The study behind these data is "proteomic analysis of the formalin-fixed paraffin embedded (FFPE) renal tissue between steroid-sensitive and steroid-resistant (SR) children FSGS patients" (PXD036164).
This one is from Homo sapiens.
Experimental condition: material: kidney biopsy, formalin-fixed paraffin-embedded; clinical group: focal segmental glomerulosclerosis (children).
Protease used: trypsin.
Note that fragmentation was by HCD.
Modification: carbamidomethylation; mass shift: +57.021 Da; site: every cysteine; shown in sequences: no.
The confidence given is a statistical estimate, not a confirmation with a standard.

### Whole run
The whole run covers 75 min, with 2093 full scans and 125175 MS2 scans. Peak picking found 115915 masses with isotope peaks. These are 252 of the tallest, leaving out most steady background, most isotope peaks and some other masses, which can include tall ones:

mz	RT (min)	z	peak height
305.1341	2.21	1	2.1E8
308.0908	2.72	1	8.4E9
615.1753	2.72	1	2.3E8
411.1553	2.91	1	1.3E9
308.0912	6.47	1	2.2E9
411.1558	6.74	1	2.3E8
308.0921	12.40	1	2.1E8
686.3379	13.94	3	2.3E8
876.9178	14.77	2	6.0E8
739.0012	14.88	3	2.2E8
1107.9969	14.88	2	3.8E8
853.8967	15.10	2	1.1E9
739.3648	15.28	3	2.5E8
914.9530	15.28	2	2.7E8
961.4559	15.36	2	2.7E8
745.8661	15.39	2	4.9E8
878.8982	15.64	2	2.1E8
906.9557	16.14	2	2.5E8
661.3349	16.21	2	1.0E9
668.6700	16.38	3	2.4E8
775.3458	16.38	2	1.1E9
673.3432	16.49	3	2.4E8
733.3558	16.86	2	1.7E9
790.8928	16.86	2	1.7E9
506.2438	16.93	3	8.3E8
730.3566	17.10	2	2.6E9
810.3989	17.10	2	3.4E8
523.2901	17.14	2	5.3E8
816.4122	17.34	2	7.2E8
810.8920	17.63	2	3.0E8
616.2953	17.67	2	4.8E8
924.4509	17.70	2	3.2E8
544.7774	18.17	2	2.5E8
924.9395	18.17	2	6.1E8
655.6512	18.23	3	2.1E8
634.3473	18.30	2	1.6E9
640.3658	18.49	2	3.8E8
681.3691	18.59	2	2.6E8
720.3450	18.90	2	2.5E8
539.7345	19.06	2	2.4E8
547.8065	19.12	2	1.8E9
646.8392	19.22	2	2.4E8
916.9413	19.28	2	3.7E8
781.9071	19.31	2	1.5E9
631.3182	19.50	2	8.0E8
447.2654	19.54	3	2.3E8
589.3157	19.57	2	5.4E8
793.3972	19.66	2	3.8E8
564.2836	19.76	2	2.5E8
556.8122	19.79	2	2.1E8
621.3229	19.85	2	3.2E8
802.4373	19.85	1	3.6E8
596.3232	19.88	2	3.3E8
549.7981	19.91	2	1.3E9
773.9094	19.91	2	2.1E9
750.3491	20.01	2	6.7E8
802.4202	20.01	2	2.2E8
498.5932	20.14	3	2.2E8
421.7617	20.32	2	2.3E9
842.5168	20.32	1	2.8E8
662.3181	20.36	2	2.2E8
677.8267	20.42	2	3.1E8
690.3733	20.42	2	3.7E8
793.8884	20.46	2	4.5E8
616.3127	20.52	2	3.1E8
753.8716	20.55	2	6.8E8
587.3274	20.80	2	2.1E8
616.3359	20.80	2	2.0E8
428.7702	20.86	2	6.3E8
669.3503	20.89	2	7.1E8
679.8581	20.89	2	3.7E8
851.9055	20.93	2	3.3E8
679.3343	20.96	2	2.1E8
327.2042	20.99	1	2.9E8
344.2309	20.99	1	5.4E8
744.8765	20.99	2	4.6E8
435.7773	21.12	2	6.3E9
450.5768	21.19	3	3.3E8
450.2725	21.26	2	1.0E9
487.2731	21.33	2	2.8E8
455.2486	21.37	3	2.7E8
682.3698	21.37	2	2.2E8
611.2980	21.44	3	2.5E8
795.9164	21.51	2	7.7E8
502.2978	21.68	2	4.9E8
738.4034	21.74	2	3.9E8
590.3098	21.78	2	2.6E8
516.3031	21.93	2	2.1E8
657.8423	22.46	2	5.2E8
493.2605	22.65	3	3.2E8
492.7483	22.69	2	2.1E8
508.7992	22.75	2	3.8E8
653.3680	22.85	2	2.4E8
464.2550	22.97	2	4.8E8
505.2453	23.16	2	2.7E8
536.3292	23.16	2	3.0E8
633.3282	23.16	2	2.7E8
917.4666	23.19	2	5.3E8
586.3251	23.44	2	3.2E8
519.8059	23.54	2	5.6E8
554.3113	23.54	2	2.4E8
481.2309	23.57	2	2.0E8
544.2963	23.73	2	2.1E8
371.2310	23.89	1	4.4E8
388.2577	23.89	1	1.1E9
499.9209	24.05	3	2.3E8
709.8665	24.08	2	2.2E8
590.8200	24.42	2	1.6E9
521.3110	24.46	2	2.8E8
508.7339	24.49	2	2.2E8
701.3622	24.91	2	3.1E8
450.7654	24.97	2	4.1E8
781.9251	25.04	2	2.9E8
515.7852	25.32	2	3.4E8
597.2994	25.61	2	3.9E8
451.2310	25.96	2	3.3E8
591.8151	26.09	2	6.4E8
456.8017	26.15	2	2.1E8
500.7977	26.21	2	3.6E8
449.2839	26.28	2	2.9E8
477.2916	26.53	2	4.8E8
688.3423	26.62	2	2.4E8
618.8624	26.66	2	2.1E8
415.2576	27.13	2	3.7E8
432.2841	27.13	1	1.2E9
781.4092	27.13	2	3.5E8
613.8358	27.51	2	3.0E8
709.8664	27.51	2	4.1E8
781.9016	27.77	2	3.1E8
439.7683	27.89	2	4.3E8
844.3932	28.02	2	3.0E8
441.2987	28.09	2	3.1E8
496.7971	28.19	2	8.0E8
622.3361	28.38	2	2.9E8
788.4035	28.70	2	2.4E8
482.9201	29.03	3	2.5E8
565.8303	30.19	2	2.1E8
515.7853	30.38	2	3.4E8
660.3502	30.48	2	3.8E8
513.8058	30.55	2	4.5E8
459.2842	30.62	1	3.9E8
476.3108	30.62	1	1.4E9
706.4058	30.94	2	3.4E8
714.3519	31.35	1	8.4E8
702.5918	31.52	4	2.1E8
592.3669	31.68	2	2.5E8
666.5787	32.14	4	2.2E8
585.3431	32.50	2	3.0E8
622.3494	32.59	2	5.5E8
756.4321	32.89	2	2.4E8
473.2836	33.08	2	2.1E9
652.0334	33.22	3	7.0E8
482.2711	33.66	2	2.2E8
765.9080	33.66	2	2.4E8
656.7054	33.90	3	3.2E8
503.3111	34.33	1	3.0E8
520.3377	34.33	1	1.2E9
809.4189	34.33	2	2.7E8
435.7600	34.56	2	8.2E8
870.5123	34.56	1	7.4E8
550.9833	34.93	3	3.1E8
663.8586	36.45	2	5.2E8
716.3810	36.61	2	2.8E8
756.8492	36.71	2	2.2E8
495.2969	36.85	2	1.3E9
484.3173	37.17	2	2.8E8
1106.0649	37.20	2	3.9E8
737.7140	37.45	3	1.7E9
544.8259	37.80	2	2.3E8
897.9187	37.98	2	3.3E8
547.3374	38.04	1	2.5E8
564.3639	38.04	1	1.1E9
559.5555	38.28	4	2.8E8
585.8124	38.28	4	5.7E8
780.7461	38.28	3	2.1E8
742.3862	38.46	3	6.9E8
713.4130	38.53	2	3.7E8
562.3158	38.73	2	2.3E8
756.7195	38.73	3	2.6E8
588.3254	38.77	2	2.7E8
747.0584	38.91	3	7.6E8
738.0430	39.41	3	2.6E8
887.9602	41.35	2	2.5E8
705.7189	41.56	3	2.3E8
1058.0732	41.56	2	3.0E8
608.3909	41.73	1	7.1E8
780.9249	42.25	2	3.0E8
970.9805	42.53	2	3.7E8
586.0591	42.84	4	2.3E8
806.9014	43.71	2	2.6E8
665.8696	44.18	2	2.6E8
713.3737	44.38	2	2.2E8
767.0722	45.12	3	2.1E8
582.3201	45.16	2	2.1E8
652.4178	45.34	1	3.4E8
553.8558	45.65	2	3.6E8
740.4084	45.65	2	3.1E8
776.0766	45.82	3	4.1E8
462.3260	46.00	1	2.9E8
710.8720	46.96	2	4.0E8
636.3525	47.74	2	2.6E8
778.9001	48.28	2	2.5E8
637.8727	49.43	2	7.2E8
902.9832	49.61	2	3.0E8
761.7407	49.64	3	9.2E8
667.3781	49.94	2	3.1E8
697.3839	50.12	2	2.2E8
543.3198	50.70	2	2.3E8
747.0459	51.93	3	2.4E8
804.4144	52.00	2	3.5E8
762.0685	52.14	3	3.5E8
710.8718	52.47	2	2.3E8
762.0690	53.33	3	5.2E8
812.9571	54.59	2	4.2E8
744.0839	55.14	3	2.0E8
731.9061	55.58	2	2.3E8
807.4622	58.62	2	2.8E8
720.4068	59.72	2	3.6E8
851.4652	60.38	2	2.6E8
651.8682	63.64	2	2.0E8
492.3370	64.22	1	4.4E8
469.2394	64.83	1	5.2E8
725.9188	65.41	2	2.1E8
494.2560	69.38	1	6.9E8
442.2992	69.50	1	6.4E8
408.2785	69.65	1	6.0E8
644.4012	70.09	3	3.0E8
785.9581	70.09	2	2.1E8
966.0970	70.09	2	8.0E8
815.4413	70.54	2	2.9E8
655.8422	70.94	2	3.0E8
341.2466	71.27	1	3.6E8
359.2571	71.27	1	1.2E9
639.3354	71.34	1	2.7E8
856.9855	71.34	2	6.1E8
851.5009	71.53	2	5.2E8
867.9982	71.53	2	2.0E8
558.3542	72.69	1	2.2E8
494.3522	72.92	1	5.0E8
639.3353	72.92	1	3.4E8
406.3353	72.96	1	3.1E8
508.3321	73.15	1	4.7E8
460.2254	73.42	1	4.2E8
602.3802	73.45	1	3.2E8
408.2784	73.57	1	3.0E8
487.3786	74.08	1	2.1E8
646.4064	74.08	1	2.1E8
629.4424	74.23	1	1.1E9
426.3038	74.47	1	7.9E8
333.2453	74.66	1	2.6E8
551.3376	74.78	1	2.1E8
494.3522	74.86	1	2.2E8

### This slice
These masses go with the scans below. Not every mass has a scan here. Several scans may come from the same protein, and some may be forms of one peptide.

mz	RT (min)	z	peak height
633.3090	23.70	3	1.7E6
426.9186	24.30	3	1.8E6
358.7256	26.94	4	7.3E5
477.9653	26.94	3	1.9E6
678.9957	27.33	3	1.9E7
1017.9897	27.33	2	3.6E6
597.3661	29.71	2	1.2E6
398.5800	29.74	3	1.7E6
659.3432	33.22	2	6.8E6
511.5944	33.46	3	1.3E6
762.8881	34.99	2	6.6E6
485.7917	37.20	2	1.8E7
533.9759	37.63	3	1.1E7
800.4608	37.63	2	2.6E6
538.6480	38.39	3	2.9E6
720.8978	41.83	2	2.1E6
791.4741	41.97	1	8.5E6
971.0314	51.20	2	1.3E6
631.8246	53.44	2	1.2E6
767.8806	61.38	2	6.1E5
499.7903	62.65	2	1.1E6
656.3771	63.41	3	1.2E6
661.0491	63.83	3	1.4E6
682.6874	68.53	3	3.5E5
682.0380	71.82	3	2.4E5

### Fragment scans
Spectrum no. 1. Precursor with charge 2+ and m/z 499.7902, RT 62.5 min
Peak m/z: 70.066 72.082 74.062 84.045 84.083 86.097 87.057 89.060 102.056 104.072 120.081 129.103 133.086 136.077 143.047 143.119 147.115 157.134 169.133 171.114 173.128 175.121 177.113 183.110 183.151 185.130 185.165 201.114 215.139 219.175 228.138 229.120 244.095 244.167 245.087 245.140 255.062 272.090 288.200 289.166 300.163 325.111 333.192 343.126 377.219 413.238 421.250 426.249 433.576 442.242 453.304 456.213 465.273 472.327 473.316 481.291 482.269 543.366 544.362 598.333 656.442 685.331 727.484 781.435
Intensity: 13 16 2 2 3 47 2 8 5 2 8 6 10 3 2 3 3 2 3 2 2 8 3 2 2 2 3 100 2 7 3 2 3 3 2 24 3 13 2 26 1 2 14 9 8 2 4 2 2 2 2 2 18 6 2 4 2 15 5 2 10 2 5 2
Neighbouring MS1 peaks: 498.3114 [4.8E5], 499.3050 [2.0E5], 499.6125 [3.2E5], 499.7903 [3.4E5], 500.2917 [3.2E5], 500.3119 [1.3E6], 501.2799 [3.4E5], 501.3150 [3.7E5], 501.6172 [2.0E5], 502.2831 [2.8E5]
ID: [Formyl]-NEALAALLR
Confidence: strong, 85%
Close rivals: another sequence or form [very weak, 15%]
Source protein: Plastin-3 (PLS3, P13797)
Assigned peaks:
* 175.12 = y1
* 288.20 = y2
* 472.33 = y4
* 543.37 = y5
* 656.44 = y6
* 727.48 = y7
* 143.05 = b1
* 272.09 = b2
* 343.13 = b3
* 456.21 = b4
* 255.06 = b2-17
* 325.11 = b3-18
* 244.10 = a2
* 84.05 = imm E-18
* 86.10 = imm L/I
* 102.06 = imm E

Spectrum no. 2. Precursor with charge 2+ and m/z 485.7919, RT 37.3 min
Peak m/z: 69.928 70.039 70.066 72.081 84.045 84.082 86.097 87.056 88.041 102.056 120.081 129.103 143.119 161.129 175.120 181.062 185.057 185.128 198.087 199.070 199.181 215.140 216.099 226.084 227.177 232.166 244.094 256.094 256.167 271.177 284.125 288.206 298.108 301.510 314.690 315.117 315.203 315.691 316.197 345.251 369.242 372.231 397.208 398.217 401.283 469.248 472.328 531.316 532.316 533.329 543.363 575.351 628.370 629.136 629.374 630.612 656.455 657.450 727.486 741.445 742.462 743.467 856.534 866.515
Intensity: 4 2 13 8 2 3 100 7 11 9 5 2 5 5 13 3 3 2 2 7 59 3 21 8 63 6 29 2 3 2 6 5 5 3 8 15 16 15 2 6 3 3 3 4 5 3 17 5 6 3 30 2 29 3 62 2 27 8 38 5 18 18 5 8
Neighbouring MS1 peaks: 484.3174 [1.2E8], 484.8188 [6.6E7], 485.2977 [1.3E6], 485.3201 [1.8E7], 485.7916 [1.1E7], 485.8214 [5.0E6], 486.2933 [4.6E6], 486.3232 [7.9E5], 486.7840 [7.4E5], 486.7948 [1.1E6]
Relative to scan 1, this peptide measures about 28.00 Da lighter. The peaks in common include that scan's y1, y2, y4, y5, y6 and y7. Moved by the same mass: that scan's b2 to 244.09.
ID: NEALAALLR
Confidence: very strong, 99%
Source protein: Plastin-3 (PLS3, P13797)
Assigned peaks:
* 175.12 = y1
* 288.21 = y2
* 401.28 = y3
* 472.33 = y4
* 543.36 = y5
* 656.46 = y6
* 727.49 = y7
* 856.53 = y8
* 244.09 = b2
* 271.18 = y2-17
* 226.08 = b2-18
* 298.11 = b3-17
* 87.06 = a1
* 216.10 = a2
* 256.17 = int ALA
* 84.05 = imm E-18
* 86.10 = imm L/I
* 102.06 = imm E

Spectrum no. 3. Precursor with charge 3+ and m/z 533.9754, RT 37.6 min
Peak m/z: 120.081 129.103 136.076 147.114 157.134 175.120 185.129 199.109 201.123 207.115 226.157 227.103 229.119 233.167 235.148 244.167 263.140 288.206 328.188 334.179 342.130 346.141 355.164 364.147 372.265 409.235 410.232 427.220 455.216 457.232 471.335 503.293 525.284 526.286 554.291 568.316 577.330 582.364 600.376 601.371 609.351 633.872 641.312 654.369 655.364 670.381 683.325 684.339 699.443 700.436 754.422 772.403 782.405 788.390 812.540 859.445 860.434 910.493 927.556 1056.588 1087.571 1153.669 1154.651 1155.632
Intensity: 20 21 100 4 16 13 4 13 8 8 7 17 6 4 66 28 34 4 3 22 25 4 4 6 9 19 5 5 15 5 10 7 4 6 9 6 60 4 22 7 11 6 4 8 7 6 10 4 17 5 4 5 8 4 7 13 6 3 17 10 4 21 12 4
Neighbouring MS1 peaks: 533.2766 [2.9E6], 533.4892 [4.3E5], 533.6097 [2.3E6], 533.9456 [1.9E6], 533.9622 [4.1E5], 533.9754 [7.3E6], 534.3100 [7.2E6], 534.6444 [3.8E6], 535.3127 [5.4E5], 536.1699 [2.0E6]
ID: VYALPEDLVEVKPK
Confidence: very strong, 99%
Source protein: Plastin-3 (PLS3, P13797)
Assigned peaks:
* 147.11 = y1
* 244.17 = y2
* 372.27 = y3
* 471.34 = y4
* 600.38 = y5
* 699.44 = y6
* 812.54 = y7
* 927.56 = y8
* 1056.59 = y9
* 1153.67 = y10
* 577.33 = y10^2
* 633.87 = y11^2
* 263.14 = b2
* 334.18 = b3
* 788.39 = b7
* 129.10 = y1-18
* 226.16 = y2-18
* 582.36 = y5-18
* 568.32 = y10-18^2
* 235.15 = a2
* 157.13 = int AL-28
* 185.13 = int AL
* 199.11 = int PE-28
* 201.12 = int DL-28
* 227.10 = int PE
* 229.12 = int DL
* 328.19 = int DLV
* 342.13 = int PED
* 455.22 = int LPED
* 457.23 = int EDLV
* 683.33 = int PEDLVE
* 136.08 = imm Y

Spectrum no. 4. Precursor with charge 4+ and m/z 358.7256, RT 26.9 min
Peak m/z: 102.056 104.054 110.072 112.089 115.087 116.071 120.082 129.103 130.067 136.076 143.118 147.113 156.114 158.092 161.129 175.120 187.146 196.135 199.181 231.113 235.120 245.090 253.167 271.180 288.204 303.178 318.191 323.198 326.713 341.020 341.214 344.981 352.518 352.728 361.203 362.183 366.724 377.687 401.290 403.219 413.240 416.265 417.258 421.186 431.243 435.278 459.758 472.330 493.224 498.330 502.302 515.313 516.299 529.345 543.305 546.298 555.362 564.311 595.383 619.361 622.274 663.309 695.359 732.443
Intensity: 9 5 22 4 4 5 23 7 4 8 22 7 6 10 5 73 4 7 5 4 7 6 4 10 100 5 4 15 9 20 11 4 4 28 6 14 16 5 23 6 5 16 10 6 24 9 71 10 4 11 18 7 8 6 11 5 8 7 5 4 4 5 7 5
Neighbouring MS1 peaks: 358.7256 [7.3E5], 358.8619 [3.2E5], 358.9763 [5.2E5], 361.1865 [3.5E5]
ID: LK[Methyl]LEPHEGLLLR
Confidence: moderate, 65%
Close rivals: LKLE[Methyl]PHEGLLLR [very weak, 20%]; another sequence or form [very weak, 15%]
Positional isomers that this scan does not fully resolve.
Source protein: Amino acid transporter heavy chain SLC3A2 (SLC3A2, P08195)
Assigned peaks (first sequence):
* 175.12 = y1
* 288.20 = y2
* 401.29 = y3
* 498.33 = b4
* 595.38 = b5
* 732.44 = b6
* 366.72 = b6^2
* 431.24 = b7^2
* 459.76 = b8^2
* 516.30 = b9^2
* 158.09 = y1-17
* 271.18 = y2-17
* 235.12 = int PH
* 413.24 = int EGLL
* 421.19 = int PHEG
* 102.06 = imm E
* 110.07 = imm H
* 112.09 = imm R-17

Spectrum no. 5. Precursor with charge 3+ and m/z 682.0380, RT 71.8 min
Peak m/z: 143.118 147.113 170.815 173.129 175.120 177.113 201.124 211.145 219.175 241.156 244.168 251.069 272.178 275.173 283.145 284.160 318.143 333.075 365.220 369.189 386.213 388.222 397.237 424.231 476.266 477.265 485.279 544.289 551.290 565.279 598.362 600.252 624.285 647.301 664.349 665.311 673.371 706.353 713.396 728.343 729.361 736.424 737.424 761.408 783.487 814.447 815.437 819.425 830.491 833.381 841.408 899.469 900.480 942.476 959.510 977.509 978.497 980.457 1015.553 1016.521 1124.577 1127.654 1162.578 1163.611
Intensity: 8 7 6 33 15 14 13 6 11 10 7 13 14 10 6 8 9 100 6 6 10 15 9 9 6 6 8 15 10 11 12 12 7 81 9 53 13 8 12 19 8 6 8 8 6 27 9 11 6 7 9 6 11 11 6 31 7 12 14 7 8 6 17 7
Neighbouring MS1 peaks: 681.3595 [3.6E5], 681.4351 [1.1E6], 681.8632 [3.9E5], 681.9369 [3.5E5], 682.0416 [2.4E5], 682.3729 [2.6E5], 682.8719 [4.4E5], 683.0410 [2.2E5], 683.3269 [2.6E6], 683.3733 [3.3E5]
ID: GLPPAVPDELLTLYFENR
Confidence: strong, 90%
Source protein: Protein mono-ADP-ribosyltransferase PARP10 (PARP10, Q53GL7)
Assigned peaks:
* 175.12 = y1
* 565.28 = y4
* 283.15 = y4^2
* 728.34 = y5
* 942.48 = y7
* 365.22 = b4
* 143.12 = a2

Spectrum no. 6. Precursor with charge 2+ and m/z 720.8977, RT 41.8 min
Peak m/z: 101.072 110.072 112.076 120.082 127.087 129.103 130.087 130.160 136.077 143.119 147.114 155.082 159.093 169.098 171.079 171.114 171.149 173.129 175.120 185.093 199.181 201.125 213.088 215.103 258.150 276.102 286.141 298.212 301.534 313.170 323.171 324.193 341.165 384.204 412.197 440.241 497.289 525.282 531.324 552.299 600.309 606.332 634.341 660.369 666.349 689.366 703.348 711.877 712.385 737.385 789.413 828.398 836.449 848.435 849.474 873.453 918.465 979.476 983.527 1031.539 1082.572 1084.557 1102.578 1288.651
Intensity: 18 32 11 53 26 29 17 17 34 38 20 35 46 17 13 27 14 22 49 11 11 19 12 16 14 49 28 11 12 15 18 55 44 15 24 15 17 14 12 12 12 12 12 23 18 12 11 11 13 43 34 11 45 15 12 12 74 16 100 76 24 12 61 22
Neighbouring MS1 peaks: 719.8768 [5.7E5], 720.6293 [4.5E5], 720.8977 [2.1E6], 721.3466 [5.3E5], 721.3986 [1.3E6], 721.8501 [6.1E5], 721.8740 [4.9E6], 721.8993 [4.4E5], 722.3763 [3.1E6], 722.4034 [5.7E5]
ID: not identified

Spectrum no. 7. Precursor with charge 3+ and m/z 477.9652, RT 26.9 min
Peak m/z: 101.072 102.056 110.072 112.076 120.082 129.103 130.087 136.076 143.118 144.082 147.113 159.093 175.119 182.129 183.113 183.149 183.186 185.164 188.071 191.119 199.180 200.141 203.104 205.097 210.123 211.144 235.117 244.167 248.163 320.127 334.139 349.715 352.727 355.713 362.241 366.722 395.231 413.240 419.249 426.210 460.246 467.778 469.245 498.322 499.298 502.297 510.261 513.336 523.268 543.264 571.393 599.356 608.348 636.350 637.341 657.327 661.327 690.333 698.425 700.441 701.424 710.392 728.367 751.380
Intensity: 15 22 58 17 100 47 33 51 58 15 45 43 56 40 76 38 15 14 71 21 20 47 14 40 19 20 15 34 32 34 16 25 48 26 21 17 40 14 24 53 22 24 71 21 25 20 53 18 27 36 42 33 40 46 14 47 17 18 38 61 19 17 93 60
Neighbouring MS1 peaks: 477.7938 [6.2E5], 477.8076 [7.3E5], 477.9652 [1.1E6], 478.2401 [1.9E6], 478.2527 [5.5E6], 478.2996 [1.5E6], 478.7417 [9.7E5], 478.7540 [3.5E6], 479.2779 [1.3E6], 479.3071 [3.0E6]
ID: LK[Methyl]LEPHEGLLLR
Confidence: very weak, 30%
Close rivals: LKLE[Methyl]PHEGLLLR [very weak, 10%]; another sequence or form [weak, 60%]
Positional isomers that this scan does not fully resolve.
Source protein: Amino acid transporter heavy chain SLC3A2 (SLC3A2, P08195), if the peptide is right
Assigned peaks (first sequence):
* 175.12 = y1
* 571.39 = y5
* 700.44 = y6
* 419.25 = y7^2
* 467.78 = y8^2
* 498.32 = b4
* 366.72 = b6^2
* 102.06 = imm E
* 110.07 = imm H

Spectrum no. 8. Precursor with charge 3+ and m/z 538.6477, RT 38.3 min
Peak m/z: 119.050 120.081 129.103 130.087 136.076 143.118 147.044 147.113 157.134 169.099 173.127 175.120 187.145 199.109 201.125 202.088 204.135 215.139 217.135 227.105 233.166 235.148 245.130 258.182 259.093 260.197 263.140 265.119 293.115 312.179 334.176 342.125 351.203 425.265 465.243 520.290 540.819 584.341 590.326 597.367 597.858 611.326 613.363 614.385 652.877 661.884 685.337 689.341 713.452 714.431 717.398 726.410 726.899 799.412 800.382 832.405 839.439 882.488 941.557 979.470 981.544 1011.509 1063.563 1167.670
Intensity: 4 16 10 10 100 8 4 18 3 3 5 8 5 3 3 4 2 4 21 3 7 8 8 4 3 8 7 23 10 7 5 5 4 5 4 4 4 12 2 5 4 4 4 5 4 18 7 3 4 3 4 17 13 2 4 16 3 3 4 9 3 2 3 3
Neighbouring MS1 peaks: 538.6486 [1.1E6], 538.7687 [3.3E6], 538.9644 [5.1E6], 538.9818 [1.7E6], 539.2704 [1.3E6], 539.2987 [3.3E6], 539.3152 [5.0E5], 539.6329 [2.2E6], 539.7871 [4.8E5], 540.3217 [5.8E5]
ID: VYALPEDLVEVK[Methyl]PK
Confidence: very weak, 35%
Close rivals: VYALPEDLVE[Methyl]VKPK [very weak, 10%]; another sequence or form [weak, 55%]
Positional isomers that this scan does not fully resolve.
Source protein: Plastin-3 (PLS3, P13797), if the peptide is right
Assigned peaks (first sequence):
* 147.11 = y1
* 614.39 = y5
* 713.45 = y6
* 941.56 = y8
* 1167.67 = y10
* 584.34 = y10^2
* 263.14 = b2
* 334.18 = b3
* 129.10 = y1-18
* 130.09 = y1-17
* 597.37 = y5-17
* 245.13 = b2-18
* 235.15 = a2
* 136.08 = imm Y

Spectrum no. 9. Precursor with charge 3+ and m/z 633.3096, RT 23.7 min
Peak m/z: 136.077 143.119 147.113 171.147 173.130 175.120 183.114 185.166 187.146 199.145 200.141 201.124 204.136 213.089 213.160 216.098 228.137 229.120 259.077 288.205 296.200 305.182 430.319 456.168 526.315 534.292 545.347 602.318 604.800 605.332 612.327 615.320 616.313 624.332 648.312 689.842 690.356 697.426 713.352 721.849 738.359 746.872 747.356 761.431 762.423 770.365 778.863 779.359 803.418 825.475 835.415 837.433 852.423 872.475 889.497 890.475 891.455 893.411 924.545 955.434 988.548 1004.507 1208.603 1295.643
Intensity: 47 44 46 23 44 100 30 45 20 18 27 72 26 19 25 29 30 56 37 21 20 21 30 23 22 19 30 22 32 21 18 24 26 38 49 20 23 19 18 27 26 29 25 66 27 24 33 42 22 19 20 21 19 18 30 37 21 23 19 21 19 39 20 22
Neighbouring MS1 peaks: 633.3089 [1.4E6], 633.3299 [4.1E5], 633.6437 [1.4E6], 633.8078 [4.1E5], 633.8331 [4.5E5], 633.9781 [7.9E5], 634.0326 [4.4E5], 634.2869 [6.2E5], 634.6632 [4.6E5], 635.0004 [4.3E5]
ID: IDINM[Oxidation]SGFNETDDLK[Methyl]R
Confidence: strong, 85%
Close rivals: another sequence or form [very weak, 15%]
Source protein: Plastin-3 (PLS3, P13797)
Assigned peaks:
* 175.12 = y1
* 430.32 = y3
* 545.35 = y4
* 761.43 = y6
* 890.48 = y7
* 1004.51 = y8
* 1208.60 = y10
* 604.80 = y10^2
* 1295.64 = y11
* 648.31 = y11^2
* 721.85 = y12^2
* 778.86 = y13^2
* 835.42 = y14^2
* 229.12 = b2
* 747.36 = b7
* 689.84 = y12-64^2
* 201.12 = a2
* 779.36 = y13^2 13C

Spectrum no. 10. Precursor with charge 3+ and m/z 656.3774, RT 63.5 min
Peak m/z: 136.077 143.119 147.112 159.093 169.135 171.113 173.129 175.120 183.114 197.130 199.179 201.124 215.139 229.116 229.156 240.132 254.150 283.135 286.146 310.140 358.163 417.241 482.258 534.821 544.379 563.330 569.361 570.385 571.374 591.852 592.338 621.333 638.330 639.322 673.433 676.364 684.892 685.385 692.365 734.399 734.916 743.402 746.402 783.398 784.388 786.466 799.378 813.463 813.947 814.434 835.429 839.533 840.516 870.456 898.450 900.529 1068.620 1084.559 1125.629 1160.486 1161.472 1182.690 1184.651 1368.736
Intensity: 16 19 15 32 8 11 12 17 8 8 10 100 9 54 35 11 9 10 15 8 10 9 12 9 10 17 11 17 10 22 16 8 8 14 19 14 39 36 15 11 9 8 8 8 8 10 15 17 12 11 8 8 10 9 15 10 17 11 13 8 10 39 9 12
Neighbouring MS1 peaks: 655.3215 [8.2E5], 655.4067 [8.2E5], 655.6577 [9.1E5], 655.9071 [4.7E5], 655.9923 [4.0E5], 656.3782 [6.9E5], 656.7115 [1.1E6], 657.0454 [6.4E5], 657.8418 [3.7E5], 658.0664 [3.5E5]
ID: DLLGTVWGGPANLEAIAK[Methyl]K
Confidence: moderate, 80%
Close rivals: another sequence or form [very weak, 20%]
Source protein: Ethylmalonyl-CoA decarboxylase (ECHDC1, Q9NTX5), if the peptide is right
Assigned peaks:
* 147.11 = y1
* 544.38 = y5
* 673.43 = y6
* 1068.62 = y10
* 534.82 = y10^2
* 563.33 = y11^2
* 1182.69 = y12
* 591.85 = y12^2
* 684.89 = y13^2
* 813.46 = y16^2
* 229.12 = b2
* 676.36 = y13-17^2
* 482.26 = b5-18
* 201.12 = a2
* 143.12 = int LG-28
* 171.11 = int LG
* 159.09 = imm W

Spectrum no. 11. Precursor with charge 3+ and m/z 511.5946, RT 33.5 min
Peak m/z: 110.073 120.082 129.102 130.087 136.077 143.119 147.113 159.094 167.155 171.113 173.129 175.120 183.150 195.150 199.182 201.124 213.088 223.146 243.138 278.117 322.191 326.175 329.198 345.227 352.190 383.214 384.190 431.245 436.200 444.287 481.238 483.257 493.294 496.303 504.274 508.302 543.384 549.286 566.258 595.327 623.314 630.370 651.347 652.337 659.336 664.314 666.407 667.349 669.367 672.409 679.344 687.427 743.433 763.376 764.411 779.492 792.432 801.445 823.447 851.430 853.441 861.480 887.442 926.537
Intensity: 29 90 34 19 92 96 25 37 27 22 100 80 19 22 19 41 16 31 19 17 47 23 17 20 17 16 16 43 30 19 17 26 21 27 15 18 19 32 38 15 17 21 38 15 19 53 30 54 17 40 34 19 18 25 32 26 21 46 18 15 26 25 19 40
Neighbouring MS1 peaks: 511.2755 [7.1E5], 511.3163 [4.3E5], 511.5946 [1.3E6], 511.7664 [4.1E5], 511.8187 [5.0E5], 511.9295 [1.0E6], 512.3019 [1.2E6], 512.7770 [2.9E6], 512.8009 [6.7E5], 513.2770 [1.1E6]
ID: SLTGTWDLSM[Oxidation]LHR
Confidence: strong, 90%
Source protein: Epididymis-specific alpha-mannosidase (MAN2B2, Q9Y2E5)
Assigned peaks:
* 175.12 = y1
* 659.34 = y5
* 887.44 = y7
* 201.12 = b2
* 508.30 = y4-64
* 595.33 = y5-64
* 823.45 = y7-64
* 173.13 = a2
* 110.07 = imm H
* 159.09 = imm W

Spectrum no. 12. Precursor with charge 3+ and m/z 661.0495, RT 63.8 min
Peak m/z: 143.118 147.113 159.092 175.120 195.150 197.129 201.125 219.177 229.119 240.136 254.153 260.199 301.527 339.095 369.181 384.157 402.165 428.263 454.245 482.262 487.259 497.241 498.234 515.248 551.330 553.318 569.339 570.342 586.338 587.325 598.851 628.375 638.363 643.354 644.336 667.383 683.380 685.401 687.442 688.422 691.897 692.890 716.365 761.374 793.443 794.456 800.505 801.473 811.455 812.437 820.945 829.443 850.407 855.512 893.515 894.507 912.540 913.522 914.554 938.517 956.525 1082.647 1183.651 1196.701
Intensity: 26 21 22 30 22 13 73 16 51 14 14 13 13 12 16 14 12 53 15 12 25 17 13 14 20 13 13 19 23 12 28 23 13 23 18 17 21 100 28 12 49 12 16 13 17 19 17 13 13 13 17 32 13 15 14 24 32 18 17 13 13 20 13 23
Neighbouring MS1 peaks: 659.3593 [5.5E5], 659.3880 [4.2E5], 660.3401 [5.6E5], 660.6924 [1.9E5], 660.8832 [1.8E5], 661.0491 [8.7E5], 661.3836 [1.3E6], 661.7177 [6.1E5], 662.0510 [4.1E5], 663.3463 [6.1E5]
ID: DLLGTVWGGPANLEAIAK[Dimethyl]K
Confidence: very weak, 35%
Close rivals: another sequence or form [moderate, 65%]
Source protein: Ethylmalonyl-CoA decarboxylase (ECHDC1, Q9NTX5), if the peptide is right
Assigned peaks:
* 147.11 = y1
* 687.44 = y6
* 914.55 = y8
* 1082.65 = y10
* 570.34 = y11^2
* 1196.70 = y12
* 598.85 = y12^2
* 691.90 = y13^2
* 229.12 = b2
* 683.38 = y13-17^2
* 811.46 = y16-18^2
* 482.26 = b5-18
* 201.13 = a2
* 159.09 = imm W

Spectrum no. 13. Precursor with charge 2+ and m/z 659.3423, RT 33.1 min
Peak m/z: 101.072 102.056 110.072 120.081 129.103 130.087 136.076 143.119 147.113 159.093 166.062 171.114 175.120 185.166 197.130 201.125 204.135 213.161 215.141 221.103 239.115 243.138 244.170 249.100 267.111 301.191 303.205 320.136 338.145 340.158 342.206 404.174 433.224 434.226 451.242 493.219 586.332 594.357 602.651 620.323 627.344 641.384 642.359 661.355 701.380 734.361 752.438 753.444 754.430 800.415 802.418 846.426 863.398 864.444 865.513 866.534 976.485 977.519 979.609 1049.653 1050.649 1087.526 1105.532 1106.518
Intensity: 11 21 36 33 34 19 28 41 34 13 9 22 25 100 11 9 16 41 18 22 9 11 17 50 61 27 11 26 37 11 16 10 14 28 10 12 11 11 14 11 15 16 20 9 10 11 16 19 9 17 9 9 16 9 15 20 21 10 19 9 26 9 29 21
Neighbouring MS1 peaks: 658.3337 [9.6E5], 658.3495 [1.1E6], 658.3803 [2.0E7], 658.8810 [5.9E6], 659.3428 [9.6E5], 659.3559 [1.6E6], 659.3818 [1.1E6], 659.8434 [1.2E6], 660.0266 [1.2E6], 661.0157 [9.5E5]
ID: VIELENWTEGK
Confidence: very strong, 99%
Source protein: Ethylmalonyl-CoA decarboxylase (ECHDC1, Q9NTX5)
Assigned peaks:
* 147.11 = y1
* 204.14 = y2
* 434.23 = y4
* 734.36 = y6
* 863.40 = y7
* 976.49 = y8
* 1105.53 = y9
* 213.16 = b2
* 342.21 = b3
* 129.10 = y1-18
* 130.09 = y1-17
* 1087.53 = y9-18
* 185.17 = a2
* 102.06 = imm E
* 159.09 = imm W

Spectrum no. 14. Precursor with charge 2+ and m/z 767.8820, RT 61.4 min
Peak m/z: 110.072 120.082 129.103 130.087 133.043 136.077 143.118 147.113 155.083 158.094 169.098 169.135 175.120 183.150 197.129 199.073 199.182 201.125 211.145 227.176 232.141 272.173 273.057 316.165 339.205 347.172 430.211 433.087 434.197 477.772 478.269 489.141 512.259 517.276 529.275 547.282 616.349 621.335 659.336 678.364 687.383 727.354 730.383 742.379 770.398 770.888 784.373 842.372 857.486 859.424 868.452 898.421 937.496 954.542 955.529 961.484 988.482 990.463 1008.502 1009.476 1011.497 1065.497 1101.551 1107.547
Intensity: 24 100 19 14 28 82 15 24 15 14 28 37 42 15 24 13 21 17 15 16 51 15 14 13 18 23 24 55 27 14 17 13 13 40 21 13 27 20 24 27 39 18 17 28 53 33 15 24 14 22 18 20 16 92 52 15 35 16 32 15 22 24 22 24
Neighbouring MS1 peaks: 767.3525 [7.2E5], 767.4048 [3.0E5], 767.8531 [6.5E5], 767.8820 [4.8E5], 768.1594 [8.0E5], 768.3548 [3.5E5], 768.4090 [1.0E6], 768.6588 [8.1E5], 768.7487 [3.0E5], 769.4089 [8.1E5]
ID: [Formyl]-ELYLEEALQNER
Confidence: strong, 85%
Close rivals: another sequence or form [very weak, 15%]
Source protein: Ethylmalonyl-CoA decarboxylase (ECHDC1, Q9NTX5)
Assigned peaks:
* 175.12 = y1
* 659.34 = y5
* 730.38 = y6
* 859.42 = y7
* 430.21 = y7^2
* 988.48 = y8
* 1101.55 = y9
* 434.20 = b3
* 547.28 = b4
* 158.09 = y1-17
* 529.28 = b4-18
* 136.08 = imm Y

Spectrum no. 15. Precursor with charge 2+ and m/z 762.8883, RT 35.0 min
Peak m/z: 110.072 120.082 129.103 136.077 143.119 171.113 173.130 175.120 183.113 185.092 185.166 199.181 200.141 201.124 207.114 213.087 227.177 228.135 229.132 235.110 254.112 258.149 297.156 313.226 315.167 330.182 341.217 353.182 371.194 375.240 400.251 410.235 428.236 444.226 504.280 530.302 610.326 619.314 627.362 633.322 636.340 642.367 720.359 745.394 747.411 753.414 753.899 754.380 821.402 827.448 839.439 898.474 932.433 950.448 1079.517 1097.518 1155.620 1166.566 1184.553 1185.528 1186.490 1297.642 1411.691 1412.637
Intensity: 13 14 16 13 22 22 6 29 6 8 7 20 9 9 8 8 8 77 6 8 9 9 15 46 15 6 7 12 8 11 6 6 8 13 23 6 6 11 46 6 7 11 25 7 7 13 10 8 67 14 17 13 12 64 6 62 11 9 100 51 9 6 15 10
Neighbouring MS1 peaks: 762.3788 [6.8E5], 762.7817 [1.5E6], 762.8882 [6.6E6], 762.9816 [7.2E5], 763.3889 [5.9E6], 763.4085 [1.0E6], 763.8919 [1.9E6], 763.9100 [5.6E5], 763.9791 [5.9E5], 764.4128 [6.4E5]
ID: IGGLSFETTDESLR
Confidence: very strong, 99%
Source protein: Heterogeneous nuclear ribonucleoprotein A1 (HNRNPA1, P09651) (or a close relative)
Assigned peaks:
* 175.12 = y1
* 375.24 = y3
* 504.28 = y4
* 619.31 = y5
* 720.36 = y6
* 821.40 = y7
* 950.45 = y8
* 1097.52 = y9
* 1184.55 = y10
* 1297.64 = y11
* 1411.69 = y13
* 171.11 = b2
* 228.14 = b3
* 341.22 = b4
* 932.43 = y8-18
* 1079.52 = y9-18
* 410.24 = b5-18
* 143.12 = a2
* 200.14 = a3
* 313.23 = a4
* 754.38 = precursor-17^2
* 173.13 = int LS-28
* 183.11 = int LS-18
* 201.12 = int LS
* 207.11 = int SF-28
* 235.11 = int SF
* 258.15 = int GLS
* 315.17 = int GGLS
* 120.08 = imm F

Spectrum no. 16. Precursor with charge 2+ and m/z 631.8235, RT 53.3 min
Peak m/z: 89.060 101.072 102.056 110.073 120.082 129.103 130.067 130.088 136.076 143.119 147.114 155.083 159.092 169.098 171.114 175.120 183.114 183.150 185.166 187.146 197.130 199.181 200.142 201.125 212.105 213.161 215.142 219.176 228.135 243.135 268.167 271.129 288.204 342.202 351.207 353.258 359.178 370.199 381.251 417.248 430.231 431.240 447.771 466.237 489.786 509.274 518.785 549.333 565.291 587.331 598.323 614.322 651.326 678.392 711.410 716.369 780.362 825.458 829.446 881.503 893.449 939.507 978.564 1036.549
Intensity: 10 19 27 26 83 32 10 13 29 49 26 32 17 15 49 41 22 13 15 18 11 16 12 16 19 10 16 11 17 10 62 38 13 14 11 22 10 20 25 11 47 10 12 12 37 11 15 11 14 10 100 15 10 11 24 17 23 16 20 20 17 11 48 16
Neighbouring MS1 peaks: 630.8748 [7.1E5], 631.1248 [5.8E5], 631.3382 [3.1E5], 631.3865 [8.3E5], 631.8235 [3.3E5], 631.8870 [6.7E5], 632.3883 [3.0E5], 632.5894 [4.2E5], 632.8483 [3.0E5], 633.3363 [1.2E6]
ID: [Formyl]-IEVIEIM[Oxidation]TDR
Confidence: very weak, 35%
Close rivals: another sequence or form [moderate, 65%]
Source protein: Heterogeneous nuclear ribonucleoprotein A1 (HNRNPA1, P09651) (or a close relative), if the peptide is right
Assigned peaks:
* 175.12 = y1
* 651.33 = y5
* 780.36 = y6
* 893.45 = y7
* 271.13 = b2
* 370.20 = b3
* 829.45 = y7-64
* 243.14 = a2
* 342.20 = a3
* 102.06 = imm E

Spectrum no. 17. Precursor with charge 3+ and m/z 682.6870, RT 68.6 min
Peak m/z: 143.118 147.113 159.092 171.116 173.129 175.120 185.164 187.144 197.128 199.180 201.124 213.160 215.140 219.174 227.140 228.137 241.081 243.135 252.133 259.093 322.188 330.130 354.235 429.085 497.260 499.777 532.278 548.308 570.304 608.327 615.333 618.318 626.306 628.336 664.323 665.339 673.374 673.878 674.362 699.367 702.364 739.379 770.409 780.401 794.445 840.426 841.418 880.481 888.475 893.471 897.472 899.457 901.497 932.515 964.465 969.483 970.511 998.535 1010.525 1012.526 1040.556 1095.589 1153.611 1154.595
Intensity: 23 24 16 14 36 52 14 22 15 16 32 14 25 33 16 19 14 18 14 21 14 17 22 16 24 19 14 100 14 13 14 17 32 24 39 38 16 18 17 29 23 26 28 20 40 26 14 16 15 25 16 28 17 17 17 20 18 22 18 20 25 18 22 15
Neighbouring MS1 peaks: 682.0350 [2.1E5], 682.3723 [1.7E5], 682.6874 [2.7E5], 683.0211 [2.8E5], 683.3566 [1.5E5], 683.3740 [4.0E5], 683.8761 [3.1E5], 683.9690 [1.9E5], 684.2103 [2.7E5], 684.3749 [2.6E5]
ID: [Formyl]-TEAEIAHIALETLEGHQR
Confidence: strong, 85%
Close rivals: another sequence or form [very weak, 15%]
Source protein: Flotillin-1 (FLOT1, O75955)
Assigned peaks:
* 175.12 = y1
* 497.26 = y4
* 626.31 = y5
* 739.38 = y6
* 840.43 = y7
* 969.48 = y8
* 1153.61 = y10
* 702.36 = y12^2
* 794.45 = y14^2
* 259.09 = b2
* 330.13 = b3
* 964.47 = b9
* 241.08 = b2-18
* 322.19 = int IAH

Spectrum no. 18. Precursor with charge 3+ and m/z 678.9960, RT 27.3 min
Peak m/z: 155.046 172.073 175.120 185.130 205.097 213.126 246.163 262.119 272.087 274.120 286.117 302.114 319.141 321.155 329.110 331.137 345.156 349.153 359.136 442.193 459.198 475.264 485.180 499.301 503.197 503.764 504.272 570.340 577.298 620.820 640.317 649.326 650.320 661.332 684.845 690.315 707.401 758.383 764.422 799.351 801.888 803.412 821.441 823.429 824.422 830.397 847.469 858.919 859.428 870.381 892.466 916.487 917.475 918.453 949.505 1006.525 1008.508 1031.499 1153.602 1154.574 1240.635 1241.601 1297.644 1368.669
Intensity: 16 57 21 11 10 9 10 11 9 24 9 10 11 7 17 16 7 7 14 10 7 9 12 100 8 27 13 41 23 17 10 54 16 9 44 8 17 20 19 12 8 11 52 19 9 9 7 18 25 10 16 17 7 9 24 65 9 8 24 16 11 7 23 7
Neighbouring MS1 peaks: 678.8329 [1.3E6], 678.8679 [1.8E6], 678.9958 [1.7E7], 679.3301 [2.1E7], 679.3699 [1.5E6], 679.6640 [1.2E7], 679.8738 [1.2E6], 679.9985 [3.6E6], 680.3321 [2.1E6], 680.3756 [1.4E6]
ID: GNFGGSFAGSFGGAGGHAPGVAR
Confidence: very strong, 99%
Source protein: Heterogeneous nuclear ribonucleoprotein M (HNRNPM, P52272)
Assigned peaks:
* 175.12 = y1
* 499.30 = y5
* 570.34 = y6
* 707.40 = y7
* 764.42 = y8
* 821.44 = y9
* 892.47 = y10
* 949.51 = y11
* 1006.53 = y12
* 503.76 = y12^2
* 1153.60 = y13
* 577.30 = y13^2
* 1240.64 = y14
* 620.82 = y14^2
* 1297.64 = y15
* 649.33 = y15^2
* 1368.67 = y16
* 684.85 = y16^2
* 758.38 = y17^2
* 801.89 = y18^2
* 830.40 = y19^2
* 858.92 = y20^2
* 172.07 = b2
* 319.14 = b3
* 640.32 = y15-18^2
* 155.05 = b2-17
* 302.11 = b3-17
* 359.14 = b4-17
* 503.20 = b6-17
* 205.10 = int FG
* 262.12 = int NF
* 349.15 = int FGGS
* 859.43 = y20^2 13C

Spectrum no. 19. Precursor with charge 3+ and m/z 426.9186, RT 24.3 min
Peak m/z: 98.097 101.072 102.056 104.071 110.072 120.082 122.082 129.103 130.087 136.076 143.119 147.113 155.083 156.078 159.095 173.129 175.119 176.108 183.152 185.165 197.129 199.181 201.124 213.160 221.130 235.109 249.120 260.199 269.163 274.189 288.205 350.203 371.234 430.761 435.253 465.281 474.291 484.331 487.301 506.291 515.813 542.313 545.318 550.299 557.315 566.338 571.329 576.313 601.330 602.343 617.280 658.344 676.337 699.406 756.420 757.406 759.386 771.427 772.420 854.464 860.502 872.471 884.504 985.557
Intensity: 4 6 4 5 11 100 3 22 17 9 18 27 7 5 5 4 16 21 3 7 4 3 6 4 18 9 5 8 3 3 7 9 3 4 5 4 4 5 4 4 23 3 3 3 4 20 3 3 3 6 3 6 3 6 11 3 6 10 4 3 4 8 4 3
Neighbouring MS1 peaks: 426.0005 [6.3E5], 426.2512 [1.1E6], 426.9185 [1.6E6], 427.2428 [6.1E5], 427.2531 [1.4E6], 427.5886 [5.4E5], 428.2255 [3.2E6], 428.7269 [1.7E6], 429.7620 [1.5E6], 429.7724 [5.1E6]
ID: FTGLSK[Methyl]EELLK
Confidence: weak, 50%
Close rivals: FTGLSKEE[Methyl]LLK [very weak, 20%]; FTGLSKE[Methyl]ELLK [very weak, 20%]; another sequence or form [very weak, 10%]
Positional isomers that this scan does not fully resolve.
Source protein: Amino acid transporter heavy chain SLC3A2 (SLC3A2, P08195)
Assigned peaks (first sequence):
* 147.11 = y1
* 260.20 = y2
* 430.76 = y7^2
* 487.30 = y8^2
* 515.81 = y9^2
* 566.34 = y10^2
* 129.10 = y1-18
* 130.09 = y1-17
* 221.13 = a2
* 173.13 = int LS-28
* 201.12 = int LS
* 102.06 = imm E
* 120.08 = imm F

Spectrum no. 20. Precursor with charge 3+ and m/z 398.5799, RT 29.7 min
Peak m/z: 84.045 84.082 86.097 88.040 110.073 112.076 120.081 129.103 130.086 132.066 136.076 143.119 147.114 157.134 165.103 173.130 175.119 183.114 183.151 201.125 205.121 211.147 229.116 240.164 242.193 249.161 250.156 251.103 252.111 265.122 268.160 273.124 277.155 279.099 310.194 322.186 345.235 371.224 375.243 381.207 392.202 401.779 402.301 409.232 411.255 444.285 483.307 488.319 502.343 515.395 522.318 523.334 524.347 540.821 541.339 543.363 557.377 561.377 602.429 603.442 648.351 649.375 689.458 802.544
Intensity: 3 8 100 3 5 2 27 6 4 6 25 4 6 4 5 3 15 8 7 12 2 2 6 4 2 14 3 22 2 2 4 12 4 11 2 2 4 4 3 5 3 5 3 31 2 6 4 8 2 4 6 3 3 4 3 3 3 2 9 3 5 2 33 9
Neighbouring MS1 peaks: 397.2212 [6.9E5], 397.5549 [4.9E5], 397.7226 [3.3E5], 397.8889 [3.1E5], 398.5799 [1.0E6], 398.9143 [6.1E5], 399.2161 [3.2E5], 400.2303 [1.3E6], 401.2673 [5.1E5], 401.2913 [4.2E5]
ID: LDYLSSLK[Dimethyl]VK
Confidence: strong, 85%
Close rivals: another sequence or form [very weak, 15%]
Source protein: Amino acid transporter heavy chain SLC3A2 (SLC3A2, P08195)
Assigned peaks:
* 147.11 = y1
* 515.40 = y4
* 602.43 = y5
* 689.46 = y6
* 345.24 = y6^2
* 802.54 = y7
* 401.78 = y7^2
* 483.31 = y8^2
* 540.82 = y9^2
* 229.12 = b2
* 129.10 = y1-18
* 130.09 = y1-17
* 201.13 = a2
* 249.16 = int YL-28
* 251.10 = int DY-28
* 277.16 = int YL
* 279.10 = int DY
* 444.29 = int SSLK[Dimethyl]
* 84.08 = imm K-17
* 86.10 = imm L/I
* 88.04 = imm D
* 136.08 = imm Y

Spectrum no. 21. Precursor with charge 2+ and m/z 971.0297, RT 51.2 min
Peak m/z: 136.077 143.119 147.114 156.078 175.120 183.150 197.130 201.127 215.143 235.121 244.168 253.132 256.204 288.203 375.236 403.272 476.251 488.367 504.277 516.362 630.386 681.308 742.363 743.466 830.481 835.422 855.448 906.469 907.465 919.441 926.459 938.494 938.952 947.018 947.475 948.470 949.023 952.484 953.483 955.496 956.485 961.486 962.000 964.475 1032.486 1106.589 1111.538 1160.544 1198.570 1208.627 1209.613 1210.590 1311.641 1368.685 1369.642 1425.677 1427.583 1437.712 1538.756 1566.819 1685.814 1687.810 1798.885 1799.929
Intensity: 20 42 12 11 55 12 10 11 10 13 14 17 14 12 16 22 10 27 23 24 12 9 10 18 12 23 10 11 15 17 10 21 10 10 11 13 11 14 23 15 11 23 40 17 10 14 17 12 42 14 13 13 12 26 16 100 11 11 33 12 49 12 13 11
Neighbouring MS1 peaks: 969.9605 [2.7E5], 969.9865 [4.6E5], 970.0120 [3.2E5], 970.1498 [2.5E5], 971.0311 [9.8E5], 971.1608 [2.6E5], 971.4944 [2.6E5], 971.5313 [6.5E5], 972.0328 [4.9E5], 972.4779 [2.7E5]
ID: unknown

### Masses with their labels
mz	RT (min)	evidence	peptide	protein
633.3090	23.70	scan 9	IDINM[Oxidation]SGFNETDDLK[Methyl]R	PLS3
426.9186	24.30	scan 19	FTGLSK[Methyl]EELLK (site uncertain)	SLC3A2
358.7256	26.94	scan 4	LK[Methyl]LEPHEGLLLR (site uncertain)	SLC3A2
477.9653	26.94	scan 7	LK[Methyl]LEPHEGLLLR (only a guess)	SLC3A2, if the peptide is right
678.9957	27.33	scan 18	GNFGGSFAGSFGGAGGHAPGVAR	HNRNPM
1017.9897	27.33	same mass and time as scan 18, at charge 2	GNFGGSFAGSFGGAGGHAPGVAR	HNRNPM
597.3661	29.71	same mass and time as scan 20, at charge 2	LDYLSSLK[Dimethyl]VK	SLC3A2
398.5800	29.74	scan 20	LDYLSSLK[Dimethyl]VK	SLC3A2
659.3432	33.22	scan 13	VIELENWTEGK	ECHDC1
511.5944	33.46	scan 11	SLTGTWDLSM[Oxidation]LHR	MAN2B2
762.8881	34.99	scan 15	IGGLSFETTDESLR	HNRNPA1 (or a close relative)
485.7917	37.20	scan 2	NEALAALLR	PLS3
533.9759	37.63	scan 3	VYALPEDLVEVKPK	PLS3
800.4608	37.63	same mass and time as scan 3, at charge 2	VYALPEDLVEVKPK	PLS3
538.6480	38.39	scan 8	VYALPEDLVEVK[Methyl]PK (only a guess)	PLS3, if the peptide is right
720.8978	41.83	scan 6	unknown	-
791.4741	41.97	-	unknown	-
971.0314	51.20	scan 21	unknown	-
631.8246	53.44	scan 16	[Formyl]-IEVIEIM[Oxidation]TDR (only a guess)	HNRNPA1 (or a close relative), if the peptide is right
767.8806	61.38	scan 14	[Formyl]-ELYLEEALQNER	ECHDC1
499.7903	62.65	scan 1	[Formyl]-NEALAALLR	PLS3
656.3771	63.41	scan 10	DLLGTVWGGPANLEAIAK[Methyl]K (uncertain)	ECHDC1, if the peptide is right
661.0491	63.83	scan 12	DLLGTVWGGPANLEAIAK[Dimethyl]K (only a guess)	ECHDC1, if the peptide is right
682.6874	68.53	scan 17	[Formyl]-TEAEIAHIALETLEGHQR	FLOT1
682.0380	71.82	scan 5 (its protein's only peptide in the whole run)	GLPPAVPDELLTLYFENR	PARP10 (rests on one peptide)

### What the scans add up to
- Scans 1, 2, 3 and 9: 3 peptides of Plastin-3 (PLS3, P13797). These scans cover residues 248-256, 321-336 and 600-613 of its 630 residues. Scan 8 may belong here too.
- Scans 4, 19 and 20: 3 peptides of Amino acid transporter heavy chain SLC3A2 (SLC3A2, P08195). These scans cover residues 161-171, 248-257 and 614-625 of its 630 residues. Scan 7 may belong here too.
- Scans 13 and 14: 2 peptides of Ethylmalonyl-CoA decarboxylase (ECHDC1, Q9NTX5). These scans cover residues 90-100 and 272-283 of its 307 residues. Scans 10 and 12 may belong here too.